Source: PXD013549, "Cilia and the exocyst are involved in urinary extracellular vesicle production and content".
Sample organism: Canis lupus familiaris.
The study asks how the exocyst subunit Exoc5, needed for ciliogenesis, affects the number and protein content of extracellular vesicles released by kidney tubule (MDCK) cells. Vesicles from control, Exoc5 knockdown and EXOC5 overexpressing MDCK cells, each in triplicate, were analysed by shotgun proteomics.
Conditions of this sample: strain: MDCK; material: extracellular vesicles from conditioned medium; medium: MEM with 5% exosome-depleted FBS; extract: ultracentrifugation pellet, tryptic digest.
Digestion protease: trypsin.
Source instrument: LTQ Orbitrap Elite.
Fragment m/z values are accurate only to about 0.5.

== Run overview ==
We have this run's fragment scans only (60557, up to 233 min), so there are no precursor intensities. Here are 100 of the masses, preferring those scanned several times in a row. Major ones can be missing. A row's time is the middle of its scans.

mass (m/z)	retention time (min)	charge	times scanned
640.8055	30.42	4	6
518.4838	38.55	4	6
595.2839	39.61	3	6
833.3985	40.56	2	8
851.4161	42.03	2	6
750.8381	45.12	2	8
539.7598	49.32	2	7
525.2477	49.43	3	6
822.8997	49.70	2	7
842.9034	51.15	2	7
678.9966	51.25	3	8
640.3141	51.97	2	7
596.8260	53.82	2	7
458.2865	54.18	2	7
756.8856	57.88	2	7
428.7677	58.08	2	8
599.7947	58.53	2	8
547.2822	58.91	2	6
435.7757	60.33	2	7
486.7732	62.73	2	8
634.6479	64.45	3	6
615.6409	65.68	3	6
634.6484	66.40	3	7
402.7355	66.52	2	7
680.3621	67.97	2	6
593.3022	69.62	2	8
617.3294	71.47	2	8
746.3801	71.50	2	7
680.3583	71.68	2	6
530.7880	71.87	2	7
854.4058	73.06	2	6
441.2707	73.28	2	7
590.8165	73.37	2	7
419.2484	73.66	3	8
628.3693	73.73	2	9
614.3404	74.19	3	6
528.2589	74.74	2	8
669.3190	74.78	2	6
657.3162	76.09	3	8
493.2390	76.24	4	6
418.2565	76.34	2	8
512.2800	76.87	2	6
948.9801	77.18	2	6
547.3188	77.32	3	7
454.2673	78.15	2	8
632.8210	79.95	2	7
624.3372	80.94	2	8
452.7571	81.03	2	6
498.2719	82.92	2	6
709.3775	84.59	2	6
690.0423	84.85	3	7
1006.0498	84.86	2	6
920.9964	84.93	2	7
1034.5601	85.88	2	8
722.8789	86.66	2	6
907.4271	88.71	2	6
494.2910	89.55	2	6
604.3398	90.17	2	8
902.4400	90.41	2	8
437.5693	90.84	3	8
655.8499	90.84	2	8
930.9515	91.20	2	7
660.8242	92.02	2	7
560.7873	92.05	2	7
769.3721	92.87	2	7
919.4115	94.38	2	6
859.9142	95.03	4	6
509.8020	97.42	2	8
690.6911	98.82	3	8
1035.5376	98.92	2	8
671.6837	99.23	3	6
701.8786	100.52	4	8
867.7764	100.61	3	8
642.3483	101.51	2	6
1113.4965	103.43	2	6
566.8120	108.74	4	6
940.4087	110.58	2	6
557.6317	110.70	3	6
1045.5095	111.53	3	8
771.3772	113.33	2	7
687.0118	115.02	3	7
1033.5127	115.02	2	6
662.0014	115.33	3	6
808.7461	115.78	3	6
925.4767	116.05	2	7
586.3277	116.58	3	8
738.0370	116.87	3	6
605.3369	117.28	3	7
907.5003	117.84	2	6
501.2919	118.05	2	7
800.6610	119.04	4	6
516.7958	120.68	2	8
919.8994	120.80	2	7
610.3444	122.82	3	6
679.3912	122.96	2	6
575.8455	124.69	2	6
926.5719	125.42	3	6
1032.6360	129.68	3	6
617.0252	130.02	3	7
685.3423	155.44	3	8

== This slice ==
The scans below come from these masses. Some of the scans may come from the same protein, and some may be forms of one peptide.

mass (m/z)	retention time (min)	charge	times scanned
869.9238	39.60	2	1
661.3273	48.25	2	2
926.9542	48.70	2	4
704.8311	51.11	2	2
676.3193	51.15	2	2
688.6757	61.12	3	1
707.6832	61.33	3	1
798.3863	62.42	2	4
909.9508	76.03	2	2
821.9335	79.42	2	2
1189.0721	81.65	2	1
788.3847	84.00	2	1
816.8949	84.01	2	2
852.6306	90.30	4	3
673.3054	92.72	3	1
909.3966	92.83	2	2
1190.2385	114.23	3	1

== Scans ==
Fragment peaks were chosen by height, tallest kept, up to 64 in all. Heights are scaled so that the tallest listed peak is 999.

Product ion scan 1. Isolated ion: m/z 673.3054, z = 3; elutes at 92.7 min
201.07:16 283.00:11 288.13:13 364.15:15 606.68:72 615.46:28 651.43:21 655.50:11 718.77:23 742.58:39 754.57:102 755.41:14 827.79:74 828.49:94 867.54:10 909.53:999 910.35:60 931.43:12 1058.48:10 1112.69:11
Ion assignments:
364.15	b(3)
606.68	y(15)^3+
718.77	y(12)^2+
754.57	y(13)^2+
827.79	y(14)^2+
909.53	y(15)^2+
Candidates:
#1 TVYFAEEVQC[Carbamidomethyl]EGSSFHK (90%)

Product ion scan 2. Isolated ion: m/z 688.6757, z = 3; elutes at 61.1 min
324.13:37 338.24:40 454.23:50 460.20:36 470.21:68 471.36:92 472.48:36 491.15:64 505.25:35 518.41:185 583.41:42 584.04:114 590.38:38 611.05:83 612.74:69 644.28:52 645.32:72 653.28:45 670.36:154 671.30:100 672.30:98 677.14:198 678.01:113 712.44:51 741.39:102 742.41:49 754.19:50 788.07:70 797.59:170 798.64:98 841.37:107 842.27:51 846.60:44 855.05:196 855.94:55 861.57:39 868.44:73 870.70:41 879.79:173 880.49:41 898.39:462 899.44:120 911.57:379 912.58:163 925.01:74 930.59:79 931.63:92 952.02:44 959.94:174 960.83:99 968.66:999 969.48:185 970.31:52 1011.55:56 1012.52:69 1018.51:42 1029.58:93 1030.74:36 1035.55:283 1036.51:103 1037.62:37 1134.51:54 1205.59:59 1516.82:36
Ion assignments:
338.24	b(3)-H2O
454.23	b(4)-NH3
470.21	y(3)
471.36	b(4)
472.48	b(4) 13C
518.41	y(8)^2+
583.41	y(4)
584.04	b(11)^2+
677.14	b(13)^2+
712.44	y(5)
741.39	b(14)^2+
754.19	y(13)^2+
797.59	y(14)^2+
841.37	y(6)
842.27	y(6) 13C
855.05	y(15)^2+
879.79	b(16)^2+
880.49	y(7)-H2O
898.39	y(7)
899.44	y(7) 13C
911.57	y(16)^2+
930.59	b(9)
968.66	y(17)^2+
1011.55	b(10)-H2O
1012.52	b(10)-NH3
1018.51	y(8)-NH3
1029.58	b(10)
1030.74	b(10) 13C
1035.55	y(8)
1036.51	y(8) 13C
1134.51	y(9)
Candidates:
#1 KNLDSTTVAVHGEEIYC[Carbamidomethyl]K (99%)

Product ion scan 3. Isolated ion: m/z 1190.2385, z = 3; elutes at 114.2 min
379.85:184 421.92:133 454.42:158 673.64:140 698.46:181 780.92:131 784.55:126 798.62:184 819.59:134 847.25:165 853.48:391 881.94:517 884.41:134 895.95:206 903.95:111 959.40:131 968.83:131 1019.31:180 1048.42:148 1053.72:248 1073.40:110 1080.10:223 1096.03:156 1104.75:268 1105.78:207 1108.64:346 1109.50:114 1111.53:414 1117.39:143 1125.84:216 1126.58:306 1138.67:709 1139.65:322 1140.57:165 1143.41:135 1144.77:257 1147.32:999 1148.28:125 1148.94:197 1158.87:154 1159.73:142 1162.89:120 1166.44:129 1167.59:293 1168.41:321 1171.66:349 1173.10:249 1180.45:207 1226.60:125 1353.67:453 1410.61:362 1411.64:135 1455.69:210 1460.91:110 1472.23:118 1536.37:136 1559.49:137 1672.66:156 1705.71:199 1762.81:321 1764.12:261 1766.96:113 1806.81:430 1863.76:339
Ion assignments: none made
Candidates: none found

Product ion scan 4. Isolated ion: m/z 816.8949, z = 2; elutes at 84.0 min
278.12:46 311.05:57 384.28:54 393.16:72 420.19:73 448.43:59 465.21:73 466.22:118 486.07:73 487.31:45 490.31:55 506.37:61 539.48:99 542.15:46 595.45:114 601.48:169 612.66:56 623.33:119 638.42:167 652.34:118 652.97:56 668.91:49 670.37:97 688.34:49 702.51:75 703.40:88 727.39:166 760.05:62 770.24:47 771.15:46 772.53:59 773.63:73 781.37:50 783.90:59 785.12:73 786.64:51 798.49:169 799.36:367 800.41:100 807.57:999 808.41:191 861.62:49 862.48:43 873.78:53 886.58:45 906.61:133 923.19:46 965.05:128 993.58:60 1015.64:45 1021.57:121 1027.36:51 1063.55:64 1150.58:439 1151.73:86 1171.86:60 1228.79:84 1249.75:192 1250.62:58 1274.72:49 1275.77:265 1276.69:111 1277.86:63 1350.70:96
Ion assignments:
384.28	b(4)
465.21	b(5)-H2O
623.33	y(5)
727.39	b(7)
760.05	y(14)^2+
798.49	a(8)
807.57	y(7)
808.41	y(7) 13C
906.61	y(8)
1021.57	y(9)
1063.55	b(11)-H2O
1150.58	y(10)
1151.73	y(10) 13C
1228.79	b(12)
1249.75	y(11)
1250.62	y(11) 13C
1350.70	y(12)
Candidates:
#1 [Carbamidomethyl]-GPATVEDVPSAFEEK (80%)

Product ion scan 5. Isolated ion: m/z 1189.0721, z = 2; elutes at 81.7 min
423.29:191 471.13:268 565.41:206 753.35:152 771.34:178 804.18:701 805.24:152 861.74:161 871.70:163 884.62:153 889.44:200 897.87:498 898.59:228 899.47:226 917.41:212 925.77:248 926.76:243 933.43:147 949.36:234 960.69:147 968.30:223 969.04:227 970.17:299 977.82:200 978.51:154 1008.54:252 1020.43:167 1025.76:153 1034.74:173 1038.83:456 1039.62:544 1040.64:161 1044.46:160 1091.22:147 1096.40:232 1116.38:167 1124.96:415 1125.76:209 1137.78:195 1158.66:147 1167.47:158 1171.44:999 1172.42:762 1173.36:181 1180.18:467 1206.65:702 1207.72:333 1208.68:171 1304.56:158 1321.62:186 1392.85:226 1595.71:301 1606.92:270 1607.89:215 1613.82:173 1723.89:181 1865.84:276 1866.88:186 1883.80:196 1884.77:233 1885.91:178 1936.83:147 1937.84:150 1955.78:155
Ion assignments:
423.29	y(3)
565.41	y(5)
753.35	b(7)-H2O
771.34	b(7)
804.18	y(15)^2+
861.74	y(16)^2+
949.36	y(9)
968.30	b(9)-NH3
1034.74	b(20)^2+
1038.83	y(19)^2+
1124.96	y(21)^2+
1171.44	b(11)
1172.42	b(11) 13C
1180.18	prec-H2O^2+
1206.65	y(11)
1207.72	y(11) 13C
1304.56	y(12)-NH3
1321.62	y(12)
1392.85	y(13)
1595.71	b(15)-H2O
1606.92	y(15)
1607.89	y(15) 13C
1613.82	b(15)
1723.89	b(16)-H2O
1865.84	b(18)-H2O
1866.88	b(18)-H2O 13C
1883.80	b(18)
1884.77	b(18) 13C
1936.83	b(19)-H2O
Candidates:
#1 EGNPEEDLTADRTNAQAAALYK (99%)

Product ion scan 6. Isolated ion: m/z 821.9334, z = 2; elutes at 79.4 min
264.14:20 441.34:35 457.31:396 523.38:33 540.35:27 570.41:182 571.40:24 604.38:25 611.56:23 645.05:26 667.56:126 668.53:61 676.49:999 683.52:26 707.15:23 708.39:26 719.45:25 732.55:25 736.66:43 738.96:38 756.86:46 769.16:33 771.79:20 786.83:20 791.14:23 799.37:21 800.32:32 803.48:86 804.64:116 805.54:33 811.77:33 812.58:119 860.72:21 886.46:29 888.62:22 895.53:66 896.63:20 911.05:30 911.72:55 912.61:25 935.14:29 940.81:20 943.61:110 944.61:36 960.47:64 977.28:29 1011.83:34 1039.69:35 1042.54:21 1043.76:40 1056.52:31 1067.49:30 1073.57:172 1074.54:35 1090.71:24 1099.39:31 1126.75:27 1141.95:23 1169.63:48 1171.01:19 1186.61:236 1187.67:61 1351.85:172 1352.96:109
Ion assignments:
264.14	a(2)
457.31	y(4)
570.41	y(5)
571.40	y(5) 13C
604.38	b(5)
667.56	y(12)-H2O^2+
676.49	y(12)^2+
683.52	y(6)
803.48	a(7)
812.58	y(7)
911.72	y(8)
912.61	y(8) 13C
943.61	b(8)-NH3
944.61	b(8)-NH3 13C
960.47	b(8)
1039.69	y(9)
1056.52	b(9)-NH3
1073.57	b(9)
1074.54	b(9) 13C
1169.63	b(10)-NH3
1186.61	b(10)
1187.67	b(10) 13C
1351.85	y(12)
1352.96	y(12) 13C
Candidates:
#1 [Carbamidomethyl]-YAPNTQVEILPQGR (75%)

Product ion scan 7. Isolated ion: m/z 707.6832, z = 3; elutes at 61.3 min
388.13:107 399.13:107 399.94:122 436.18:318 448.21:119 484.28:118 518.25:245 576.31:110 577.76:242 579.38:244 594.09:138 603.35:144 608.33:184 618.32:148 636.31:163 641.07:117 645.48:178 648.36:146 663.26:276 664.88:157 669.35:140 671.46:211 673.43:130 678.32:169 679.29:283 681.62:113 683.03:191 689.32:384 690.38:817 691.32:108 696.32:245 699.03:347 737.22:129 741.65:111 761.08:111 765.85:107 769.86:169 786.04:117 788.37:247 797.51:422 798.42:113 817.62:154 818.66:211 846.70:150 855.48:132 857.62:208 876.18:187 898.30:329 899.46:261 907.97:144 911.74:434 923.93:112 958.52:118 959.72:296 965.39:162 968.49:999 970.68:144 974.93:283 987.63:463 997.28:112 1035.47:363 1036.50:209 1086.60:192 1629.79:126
Compared with scan 2, the neutral mass is about 57.02 Da heavier. The peaks in common include that scan's y(7), y(8), y(8)^2+, y(14)^2+, y(16)^2+ and y(17)^2+. Moved by the same mass, divided by the ion's charge: that scan's b(9) to 987.63, b(10) to 1086.60, b(14)^2+ to 769.86, b(16)^2+ to 907.97.
Ion assignments:
518.25	y(8)^2+
603.35	y(10)^2+ or b(11)-H2O^2+
641.07	b(12)^2+
696.32	b(13)-H2O^2+
761.08	b(14)-H2O^2+
769.86	b(14)^2+
797.51	y(14)^2+
817.62	b(15)-H2O^2+ or b(7)
898.30	y(7)
907.97	b(16)^2+
911.74	y(16)^2+
968.49	y(17)^2+
987.63	b(9)
1035.47	y(8)
1036.50	y(8) 13C
1086.60	b(10)
Candidates:
#1 K[Carbamidomethyl]NLDSTTVAVHGEEIYC[Carbamidomethyl]K (55%)
#2 [Carbamidomethyl]-KNLDSTTVAVHGEEIYC[Carbamidomethyl]K (15%)
Too few site-determining ions to place the modification firmly.

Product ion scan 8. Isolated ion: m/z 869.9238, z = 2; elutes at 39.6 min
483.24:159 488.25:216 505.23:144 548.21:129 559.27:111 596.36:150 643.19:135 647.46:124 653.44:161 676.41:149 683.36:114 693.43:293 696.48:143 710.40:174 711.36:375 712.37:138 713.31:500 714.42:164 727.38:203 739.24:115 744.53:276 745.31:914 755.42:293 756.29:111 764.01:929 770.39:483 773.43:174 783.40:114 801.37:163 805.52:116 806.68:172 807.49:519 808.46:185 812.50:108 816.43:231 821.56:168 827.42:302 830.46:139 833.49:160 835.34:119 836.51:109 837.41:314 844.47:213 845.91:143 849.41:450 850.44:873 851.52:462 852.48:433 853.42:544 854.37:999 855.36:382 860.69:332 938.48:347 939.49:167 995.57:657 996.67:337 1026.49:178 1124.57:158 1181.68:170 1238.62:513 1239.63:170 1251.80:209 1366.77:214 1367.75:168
Ion assignments:
483.24	b(4)-H2O
488.25	y(4)
559.27	y(5)
713.31	y(7)
714.42	y(7) 13C
727.38	b(7)-NH3
764.01	y(16)^2+
770.39	y(8)
773.43	a(8)
783.40	b(8)-H2O
801.37	b(8)
854.37	b(9)-H2O
855.36	b(9)-H2O 13C
860.69	prec-H2O^2+
938.48	y(10)
939.49	y(10) 13C
995.57	y(11)
996.67	y(11) 13C
1026.49	b(11)
1124.57	y(12)
1181.68	y(13)
1238.62	y(14)
1239.63	y(14) 13C
1366.77	y(15)
1367.75	y(15) 13C
Candidates:
#1 LVC[Carbamidomethyl]QGGEGAPGPGAGQQR (99%)

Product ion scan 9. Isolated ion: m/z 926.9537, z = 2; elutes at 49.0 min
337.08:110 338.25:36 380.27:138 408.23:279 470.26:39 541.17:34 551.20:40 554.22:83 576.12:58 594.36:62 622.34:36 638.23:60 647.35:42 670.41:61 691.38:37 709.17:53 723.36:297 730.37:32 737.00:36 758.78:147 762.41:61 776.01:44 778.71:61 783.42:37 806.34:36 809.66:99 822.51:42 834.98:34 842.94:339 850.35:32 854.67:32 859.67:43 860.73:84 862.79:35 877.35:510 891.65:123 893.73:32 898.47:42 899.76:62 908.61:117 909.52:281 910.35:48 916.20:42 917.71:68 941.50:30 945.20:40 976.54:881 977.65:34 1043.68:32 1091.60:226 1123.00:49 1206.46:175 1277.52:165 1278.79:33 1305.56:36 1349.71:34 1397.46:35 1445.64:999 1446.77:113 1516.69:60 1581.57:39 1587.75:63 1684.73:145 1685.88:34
Ion assignments:
337.08	b(4)
380.27	a(5)
408.23	b(5)
554.22	y(6)
576.12	b(7)
647.35	b(8)
723.36	y(17)^2+
758.78	y(18)^2+
762.41	b(9)
822.51	y(10)
842.94	y(20)^2+
877.35	b(10)
891.65	y(21)^2+
976.54	y(12)
977.65	y(12) 13C
1091.60	y(13)
1206.46	y(14)
1277.52	y(15)
1445.64	y(17)
1446.77	y(17) 13C
1516.69	y(18)
1581.57	b(20)
1587.75	y(19)
1684.73	y(20)
1685.88	y(20) 13C
Candidates:
#1 APPAAPAADDPGGPGGPGGAPR (99%)

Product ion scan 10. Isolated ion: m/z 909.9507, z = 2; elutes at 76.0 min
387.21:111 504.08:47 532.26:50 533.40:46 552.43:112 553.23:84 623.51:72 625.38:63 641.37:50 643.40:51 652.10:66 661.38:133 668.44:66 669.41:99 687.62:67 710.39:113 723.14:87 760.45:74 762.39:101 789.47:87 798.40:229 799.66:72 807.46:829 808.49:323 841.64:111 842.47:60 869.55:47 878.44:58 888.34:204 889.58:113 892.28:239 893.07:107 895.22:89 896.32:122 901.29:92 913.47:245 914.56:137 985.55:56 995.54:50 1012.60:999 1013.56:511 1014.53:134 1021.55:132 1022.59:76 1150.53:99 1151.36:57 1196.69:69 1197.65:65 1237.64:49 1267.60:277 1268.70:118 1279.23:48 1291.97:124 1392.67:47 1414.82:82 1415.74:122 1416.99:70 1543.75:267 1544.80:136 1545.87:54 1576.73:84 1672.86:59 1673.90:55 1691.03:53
Ion assignments:
387.21	y(3)-H2O
552.43	b(6)-H2O or y(4)
623.51	y(5)
641.37	a(7)
669.41	b(7)
710.39	y(6)
789.47	y(7)-H2O
798.40	b(8)
807.46	y(7)
808.49	y(7) 13C
901.29	prec-H2O^2+
913.47	b(9)
914.56	b(9) 13C
995.54	b(10)-NH3
1012.60	b(10)
1013.56	b(10) 13C
1021.55	y(9)
1022.59	y(9) 13C
1150.53	y(10)
1151.36	y(10) 13C
1196.69	b(12)
1197.65	b(12) 13C
1267.60	b(13)
1268.70	b(13) 13C
1414.82	b(14)
1543.75	b(15)
1544.80	b(15) 13C
1672.86	b(16)
1673.90	b(16) 13C
Candidates:
#1 SRGPATVEDVPSAFEEK (99%)

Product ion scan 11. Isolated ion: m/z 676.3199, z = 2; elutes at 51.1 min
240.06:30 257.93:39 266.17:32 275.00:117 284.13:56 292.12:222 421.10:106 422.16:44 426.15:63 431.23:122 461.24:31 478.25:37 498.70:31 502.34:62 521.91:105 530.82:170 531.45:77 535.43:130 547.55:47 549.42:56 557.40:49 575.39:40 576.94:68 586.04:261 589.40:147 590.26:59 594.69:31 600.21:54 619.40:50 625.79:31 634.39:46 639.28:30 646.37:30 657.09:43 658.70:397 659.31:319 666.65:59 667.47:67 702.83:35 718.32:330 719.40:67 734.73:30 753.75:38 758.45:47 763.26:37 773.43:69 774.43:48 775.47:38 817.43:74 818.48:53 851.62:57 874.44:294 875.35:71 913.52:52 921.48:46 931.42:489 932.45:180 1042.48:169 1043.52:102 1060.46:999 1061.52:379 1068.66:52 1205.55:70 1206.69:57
Ion assignments:
266.17	y(2)-H2O
275.00	b(2)-NH3
284.13	y(2)
292.12	b(2)
421.10	b(3)
431.23	y(3)
461.24	b(4)-NH3
478.25	b(4)
502.34	y(4)
521.91	y(10)-H2O^2+
530.82	y(10)^2+
586.04	y(11)-H2O^2+
589.40	y(5)
590.26	y(5) 13C
634.39	b(6)
718.32	y(6)
719.40	y(6) 13C
763.26	b(7)
817.43	y(7)
874.44	y(8)
875.35	y(8) 13C
913.52	y(9)-H2O
921.48	b(9)
931.42	y(9)
932.45	y(9) 13C
1042.48	y(10)-H2O
1060.46	y(10)
1061.52	y(10) 13C
1205.55	b(11)
1206.69	b(11) 13C
Candidates:
#1 YQEGGVESAFHK (99%)

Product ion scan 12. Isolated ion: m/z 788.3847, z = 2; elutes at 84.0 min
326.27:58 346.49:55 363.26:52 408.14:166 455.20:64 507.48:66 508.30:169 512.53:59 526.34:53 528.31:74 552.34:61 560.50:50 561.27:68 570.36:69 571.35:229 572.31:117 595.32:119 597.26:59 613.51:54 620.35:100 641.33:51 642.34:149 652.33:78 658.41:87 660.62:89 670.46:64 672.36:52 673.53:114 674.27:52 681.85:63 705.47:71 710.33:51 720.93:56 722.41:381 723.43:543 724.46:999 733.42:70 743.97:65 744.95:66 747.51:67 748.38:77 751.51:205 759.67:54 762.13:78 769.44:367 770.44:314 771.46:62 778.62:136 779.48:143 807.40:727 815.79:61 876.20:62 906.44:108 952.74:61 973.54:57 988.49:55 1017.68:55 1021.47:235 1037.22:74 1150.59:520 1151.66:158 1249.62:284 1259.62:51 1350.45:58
Relative to scan 10, the neutral mass is about 243.13 Da lighter. Shared peaks include that scan's y(6), y(7), y(9) and y(10). Moved by the same mass: scan 10's b(9) to 670.46 (b(7) here), b(10) to 769.44 (b(8) here).
Ion assignments:
408.14	b(5)-H2O
552.34	y(4)
642.34	a(7)
652.33	b(7)-H2O
670.46	b(7)
710.33	y(6)
769.44	b(8)
779.48	prec-H2O^2+
807.40	y(7)
906.44	y(8)
1021.47	y(9)
1150.59	y(10)
1151.66	y(10) 13C
1249.62	y(11)
Candidates:
#1 GPATVEDVPSAFEEK (98%)

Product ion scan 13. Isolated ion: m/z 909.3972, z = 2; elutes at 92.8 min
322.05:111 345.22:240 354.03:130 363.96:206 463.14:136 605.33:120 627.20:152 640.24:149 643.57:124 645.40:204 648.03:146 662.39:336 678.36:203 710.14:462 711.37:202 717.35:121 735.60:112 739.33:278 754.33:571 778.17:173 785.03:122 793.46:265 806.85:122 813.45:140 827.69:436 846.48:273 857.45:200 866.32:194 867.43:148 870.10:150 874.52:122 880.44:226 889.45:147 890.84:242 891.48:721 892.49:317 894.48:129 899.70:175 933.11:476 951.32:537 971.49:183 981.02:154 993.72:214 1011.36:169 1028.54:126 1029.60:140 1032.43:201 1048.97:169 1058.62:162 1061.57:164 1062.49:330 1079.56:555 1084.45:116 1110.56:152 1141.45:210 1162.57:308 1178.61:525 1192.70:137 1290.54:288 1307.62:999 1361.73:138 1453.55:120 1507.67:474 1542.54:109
Ion assignments:
605.33	y(5)
640.24	b(5)
645.40	y(6)-NH3 or y(11)-H2O^2+
662.39	y(6)
739.33	b(6)
754.33	y(13)^2+
951.32	y(8)
1062.49	y(9)-NH3
1079.56	y(9)
1178.61	y(10)
1290.54	y(11)-NH3
1307.62	y(11)
1507.67	y(13)
Candidates:
#1 YFAEEVQC[Carbamidomethyl]EGSSFHK (99%)

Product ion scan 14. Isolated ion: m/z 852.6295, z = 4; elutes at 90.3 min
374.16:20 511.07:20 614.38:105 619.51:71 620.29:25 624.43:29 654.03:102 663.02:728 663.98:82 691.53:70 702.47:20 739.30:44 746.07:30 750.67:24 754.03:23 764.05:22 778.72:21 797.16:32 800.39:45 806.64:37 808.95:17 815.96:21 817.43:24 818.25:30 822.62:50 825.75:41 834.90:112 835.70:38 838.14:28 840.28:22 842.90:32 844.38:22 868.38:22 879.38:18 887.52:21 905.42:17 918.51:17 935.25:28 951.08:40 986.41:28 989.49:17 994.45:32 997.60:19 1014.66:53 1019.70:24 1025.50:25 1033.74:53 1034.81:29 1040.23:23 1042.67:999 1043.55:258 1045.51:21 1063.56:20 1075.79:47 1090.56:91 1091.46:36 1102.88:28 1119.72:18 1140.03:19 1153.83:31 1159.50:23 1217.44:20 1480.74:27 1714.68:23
Ion assignments:
614.38	y(10)^2+
654.03	y(11)-H2O^2+
663.02	y(11)^2+
844.38	b(7)-H2O
1042.67	b(17)^2+
1090.56	y(9)
1091.46	y(9) 13C
1159.50	b(19)^2+
Candidates:
#1 [Carbamidomethyl]-LAKEYEATLEEC[Carbamidomethyl]C[Carbamidomethyl]AKDDPHAC[Carbamidomethyl]YSTVFDK (10%)
#2 LAKEYEATLEEC[Carbamidomethyl]C[Carbamidomethyl]AKD[Carbamidomethyl]DPHAC[Carbamidomethyl]YSTVFDK (5%)
#3 LAKEYEATLEEC[Carbamidomethyl]C[Carbamidomethyl]AKDD[Carbamidomethyl]PHAC[Carbamidomethyl]YSTVFDK (5%)
#4 LAKEYEATLEEC[Carbamidomethyl]C[Carbamidomethyl]AK[Carbamidomethyl]DDPHAC[Carbamidomethyl]YSTVFDK (5%)
Too few site-determining ions to place the modification firmly.

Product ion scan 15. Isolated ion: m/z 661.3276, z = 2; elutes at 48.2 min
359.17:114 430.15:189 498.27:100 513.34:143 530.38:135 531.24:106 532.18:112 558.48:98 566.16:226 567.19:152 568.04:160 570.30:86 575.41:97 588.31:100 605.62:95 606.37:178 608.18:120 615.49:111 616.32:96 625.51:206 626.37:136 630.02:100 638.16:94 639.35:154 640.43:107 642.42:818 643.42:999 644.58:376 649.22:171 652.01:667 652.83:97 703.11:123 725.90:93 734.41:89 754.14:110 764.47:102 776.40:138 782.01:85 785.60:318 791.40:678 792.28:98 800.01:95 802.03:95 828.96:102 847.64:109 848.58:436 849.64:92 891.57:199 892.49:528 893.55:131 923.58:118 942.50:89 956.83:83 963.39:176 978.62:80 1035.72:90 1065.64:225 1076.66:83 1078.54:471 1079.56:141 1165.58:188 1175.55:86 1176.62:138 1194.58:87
Ion assignments:
359.17	b(3)
430.15	b(4)
513.34	b(5)-H2O
531.24	b(5)
570.30	b(6)-H2O
588.31	b(6)
606.37	y(5)
652.01	prec-H2O^2+
734.41	y(6)
791.40	y(7)
792.28	y(7) 13C
892.49	y(8)
893.55	y(8) 13C
963.39	y(9)
1078.54	y(10)
1079.56	y(10) 13C
1165.58	y(11)
1175.55	b(11)
Candidates:
#1 [Carbamidomethyl]-VSDATGQMNLTK (85%)

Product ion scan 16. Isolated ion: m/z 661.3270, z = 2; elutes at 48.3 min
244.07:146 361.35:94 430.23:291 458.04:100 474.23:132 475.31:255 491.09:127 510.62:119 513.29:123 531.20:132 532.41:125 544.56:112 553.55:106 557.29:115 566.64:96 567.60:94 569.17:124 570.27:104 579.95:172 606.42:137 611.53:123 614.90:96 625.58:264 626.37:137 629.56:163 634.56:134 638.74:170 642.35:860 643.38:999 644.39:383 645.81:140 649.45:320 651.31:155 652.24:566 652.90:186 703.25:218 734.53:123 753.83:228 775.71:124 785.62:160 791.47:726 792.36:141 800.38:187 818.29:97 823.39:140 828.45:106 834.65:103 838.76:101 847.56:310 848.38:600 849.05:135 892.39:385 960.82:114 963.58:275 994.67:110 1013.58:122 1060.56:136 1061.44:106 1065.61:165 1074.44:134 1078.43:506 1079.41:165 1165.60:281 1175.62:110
Same precursor as scan 15 and at about the same time. The peaks in common include that scan's b(11), y(5), y(6), y(7), y(8), y(9), y(10) and y(11).
Ion assignments:
244.07	b(2)
361.35	y(3)
430.23	b(4)
475.31	y(4)
513.29	b(5)-H2O
531.20	b(5)
606.42	y(5)
652.24	prec-H2O^2+
734.53	y(6)
791.47	y(7)
792.36	y(7) 13C
847.56	b(8)
892.39	y(8)
963.58	y(9)
1060.56	y(10)-H2O
1061.44	y(10)-H2O 13C
1074.44	b(10)
1078.43	y(10)
1079.41	y(10) 13C
1165.60	y(11)
1175.62	b(11)
Candidates:
#1 [Carbamidomethyl]-VSDATGQMNLTK (65%)

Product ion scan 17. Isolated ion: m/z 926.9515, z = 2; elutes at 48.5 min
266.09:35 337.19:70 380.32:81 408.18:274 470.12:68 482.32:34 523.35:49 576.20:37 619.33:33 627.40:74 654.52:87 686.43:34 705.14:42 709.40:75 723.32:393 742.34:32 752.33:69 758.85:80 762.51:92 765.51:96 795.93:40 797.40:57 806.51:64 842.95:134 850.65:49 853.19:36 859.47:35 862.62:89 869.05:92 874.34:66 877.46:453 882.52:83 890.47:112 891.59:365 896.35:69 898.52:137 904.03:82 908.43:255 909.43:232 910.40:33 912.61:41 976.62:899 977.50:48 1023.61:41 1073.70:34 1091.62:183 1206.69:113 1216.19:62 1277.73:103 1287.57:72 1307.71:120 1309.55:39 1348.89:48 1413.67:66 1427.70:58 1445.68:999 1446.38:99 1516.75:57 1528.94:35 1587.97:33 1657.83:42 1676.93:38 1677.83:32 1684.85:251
The same precursor as scan 9 and at about the same time. Recurring here: scan 9's y(15), y(17), y(17)^2+, y(18), y(19), y(20), y(20)^2+ and y(21)^2+.
Ion assignments:
337.19	b(4)
380.32	a(5)
408.18	b(5)
723.32	y(17)^2+
762.51	b(9)
765.51	y(9)
842.95	y(20)^2+
859.47	b(10)-H2O
877.46	b(10)
882.52	y(21)-H2O^2+
891.59	y(21)^2+
976.62	y(12)
977.50	y(12) 13C
1073.70	y(13)-H2O
1091.62	y(13)
1206.69	y(14)
1277.73	y(15)
1427.70	y(17)-H2O
1445.68	y(17)
1516.75	y(18)
1587.97	y(19)
1684.85	y(20)
Candidates:
#1 APPAAPAADDPGGPGGPGGAPR (99%)

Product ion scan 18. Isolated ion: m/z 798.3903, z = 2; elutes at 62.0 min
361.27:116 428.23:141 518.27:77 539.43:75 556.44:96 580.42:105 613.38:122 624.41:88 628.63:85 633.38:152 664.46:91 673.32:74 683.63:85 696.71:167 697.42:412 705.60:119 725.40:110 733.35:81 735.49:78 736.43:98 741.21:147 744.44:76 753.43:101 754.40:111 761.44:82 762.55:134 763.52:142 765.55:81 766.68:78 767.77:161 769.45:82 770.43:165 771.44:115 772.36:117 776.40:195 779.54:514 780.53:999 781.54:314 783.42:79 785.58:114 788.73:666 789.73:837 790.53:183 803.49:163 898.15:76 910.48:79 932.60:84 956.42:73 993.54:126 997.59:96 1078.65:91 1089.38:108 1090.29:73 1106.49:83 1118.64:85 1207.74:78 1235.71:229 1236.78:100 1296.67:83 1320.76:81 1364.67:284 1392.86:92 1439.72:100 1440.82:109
Ion assignments:
361.27	y(3)
664.46	b(5)
776.40	b(6)-NH3
789.73	prec-H2O^2+
803.49	y(7)
932.60	y(8)
993.54	b(8)
1078.65	a(9)
1106.49	b(9)
1207.74	a(10)
1235.71	b(10)
1236.78	b(10) 13C
1364.67	b(11)
1439.72	y(12)
1440.82	y(12) 13C
Candidates:
#1 RTEYNESLLEEGR (90%)

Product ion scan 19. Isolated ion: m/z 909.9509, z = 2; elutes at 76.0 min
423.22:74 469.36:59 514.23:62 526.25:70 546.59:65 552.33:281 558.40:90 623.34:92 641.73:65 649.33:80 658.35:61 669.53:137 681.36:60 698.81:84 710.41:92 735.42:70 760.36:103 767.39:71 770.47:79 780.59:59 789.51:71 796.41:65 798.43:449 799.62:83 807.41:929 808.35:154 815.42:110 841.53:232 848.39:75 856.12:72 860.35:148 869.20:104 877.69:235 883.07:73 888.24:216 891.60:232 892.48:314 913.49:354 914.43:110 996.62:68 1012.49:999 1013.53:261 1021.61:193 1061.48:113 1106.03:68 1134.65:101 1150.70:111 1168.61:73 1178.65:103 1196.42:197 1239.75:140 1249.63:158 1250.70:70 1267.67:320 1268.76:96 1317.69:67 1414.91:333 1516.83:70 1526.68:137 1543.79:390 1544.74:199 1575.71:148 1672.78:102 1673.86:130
The same precursor as scan 10 and at about the same time. Recurring here: that scan's b(14), b(15), b(16), y(5), y(6), y(7), y(9) and y(10).
Ion assignments:
469.36	b(5)
552.33	y(4) or b(6)-H2O
623.34	y(5)
669.53	b(7)
710.41	y(6)
760.36	y(14)^2+
770.47	a(8)
789.51	y(7)-H2O
798.43	b(8)
799.62	b(8) 13C
807.41	y(7)
808.35	y(7) 13C
913.49	b(9)
914.43	b(9) 13C
1012.49	b(10)
1013.53	b(10) 13C
1021.61	y(9)
1150.70	y(10)
1168.61	a(12)
1178.65	b(12)-H2O
1249.63	y(11)
1267.67	b(13)
1268.76	b(13) 13C
1414.91	b(14)
1526.68	b(15)-NH3
1543.79	b(15)
1544.74	b(15) 13C
1575.71	y(15)
1672.78	b(16)
1673.86	b(16) 13C
Candidates:
#1 SRGPATVEDVPSAFEEK (99%)

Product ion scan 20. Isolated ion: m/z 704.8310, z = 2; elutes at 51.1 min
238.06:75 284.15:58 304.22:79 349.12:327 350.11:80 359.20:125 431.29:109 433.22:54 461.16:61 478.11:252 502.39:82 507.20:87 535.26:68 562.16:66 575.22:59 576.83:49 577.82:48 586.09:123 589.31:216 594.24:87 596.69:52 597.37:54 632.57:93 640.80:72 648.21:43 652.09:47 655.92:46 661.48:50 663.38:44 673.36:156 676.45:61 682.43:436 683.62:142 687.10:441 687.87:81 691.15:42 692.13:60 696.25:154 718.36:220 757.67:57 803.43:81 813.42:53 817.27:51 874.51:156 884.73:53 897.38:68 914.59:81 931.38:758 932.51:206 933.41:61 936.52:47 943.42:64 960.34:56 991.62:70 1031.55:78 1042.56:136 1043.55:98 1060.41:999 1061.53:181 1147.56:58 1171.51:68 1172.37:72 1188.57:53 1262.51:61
Relative to scan 11, this peptide measures about 57.02 Da heavier. Recurring here: scan 11's y(2), y(3), y(4), y(5), y(6), y(8), y(9) and y(10). Shifted by that mass: scan 11's b(2) to 349.12, b(3) to 478.11, b(4) to 535.26, b(6) to 691.15, b(11) to 1262.51.
Ion assignments:
284.15	y(2)
349.12	b(2)
350.11	b(2) 13C
431.29	y(3)
461.16	b(3)-NH3
478.11	b(3)
502.39	y(4)
507.20	a(4)
535.26	b(4)
575.22	b(5)-NH3
589.31	y(5)
663.38	a(6)
673.36	b(6)-H2O
691.15	b(6)
718.36	y(6)
803.43	b(7)-NH3
874.51	y(8)
931.38	y(9)
932.51	y(9) 13C
960.34	b(9)-H2O
1042.56	y(10)-H2O
1043.55	y(10)-H2O 13C
1060.41	y(10)
1061.53	y(10) 13C
1171.51	y(11)-NH3
1188.57	y(11)
1262.51	b(11)
Candidates:
#1 [Carbamidomethyl]-YQEGGVESAFHK (70%)

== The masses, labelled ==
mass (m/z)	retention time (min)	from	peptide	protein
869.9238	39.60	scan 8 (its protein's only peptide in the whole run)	LVC[Carbamidomethyl]QGGEGAPGPGAGQQR	hypoxia-inducible factor-proline dioxygenase (A0A8C0Q128) (rests on one peptide)
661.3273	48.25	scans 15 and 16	[Carbamidomethyl]-VSDATGQMNLTK	Macrophage-capping protein (A0A8C0RYB0)
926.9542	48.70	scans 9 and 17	APPAAPAADDPGGPGGPGGAPR	NHSL3
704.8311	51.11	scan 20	[Carbamidomethyl]-YQEGGVESAFHK (uncertain)	Macrophage-capping protein (A0A8C0RYB0), if the peptide is right
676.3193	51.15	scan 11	YQEGGVESAFHK	Macrophage-capping protein (A0A8C0RYB0)
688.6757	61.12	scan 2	KNLDSTTVAVHGEEIYC[Carbamidomethyl]K	CSRP1
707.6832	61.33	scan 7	K[Carbamidomethyl]NLDSTTVAVHGEEIYC[Carbamidomethyl]K (uncertain)	CSRP1, if the peptide is right
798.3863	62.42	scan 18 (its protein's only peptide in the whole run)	RTEYNESLLEEGR	Receptor-interacting serine/threonine-protein kinase 1 (A0A8C0YUQ7) (rests on one peptide)
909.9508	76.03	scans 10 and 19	SRGPATVEDVPSAFEEK	GIPC1
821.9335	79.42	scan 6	[Carbamidomethyl]-YAPNTQVEILPQGR (uncertain)	Macrophage-capping protein (A0A8C0RYB0), if the peptide is right
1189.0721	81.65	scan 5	EGNPEEDLTADRTNAQAAALYK	Macrophage-capping protein (A0A8C0RYB0)
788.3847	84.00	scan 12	GPATVEDVPSAFEEK	GIPC1
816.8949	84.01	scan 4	[Carbamidomethyl]-GPATVEDVPSAFEEK (uncertain)	GIPC1, if the peptide is right
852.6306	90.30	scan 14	[Carbamidomethyl]-LAKEYEATLEEC[Carbamidomethyl]C[Carbamidomethyl]AKDDPHAC[Carbamidomethyl]YSTVFDK (only a guess)	ALB of Bos taurus, a contaminant, if the peptide is right
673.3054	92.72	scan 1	TVYFAEEVQC[Carbamidomethyl]EGSSFHK	CSRP1
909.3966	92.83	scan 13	YFAEEVQC[Carbamidomethyl]EGSSFHK	CSRP1
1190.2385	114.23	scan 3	unassigned	-

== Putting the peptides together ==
- Scans 1, 2 and 13: 3 peptides of Cysteine and glycine-rich protein 1 (CSRP1, A0A8C0RXE1). These scans cover residues 70-86 and 96-113 of its 247 residues. Scan 7 may belong here too.
- Scans 5, 11 and 15: 3 peptides of Macrophage-capping protein (A0A8C0RYB0). These scans cover residues 213-224 and 330-363 of its 446 residues. Scans 6, 16 and 20 may belong here too.
- Scans 10, 12 and 19: 2 peptides of GIPC PDZ domain containing family member 1 (GIPC1, A0A8P0PH45). These scans cover residues 278-294 of its 448 residues. Scan 4 may belong here too.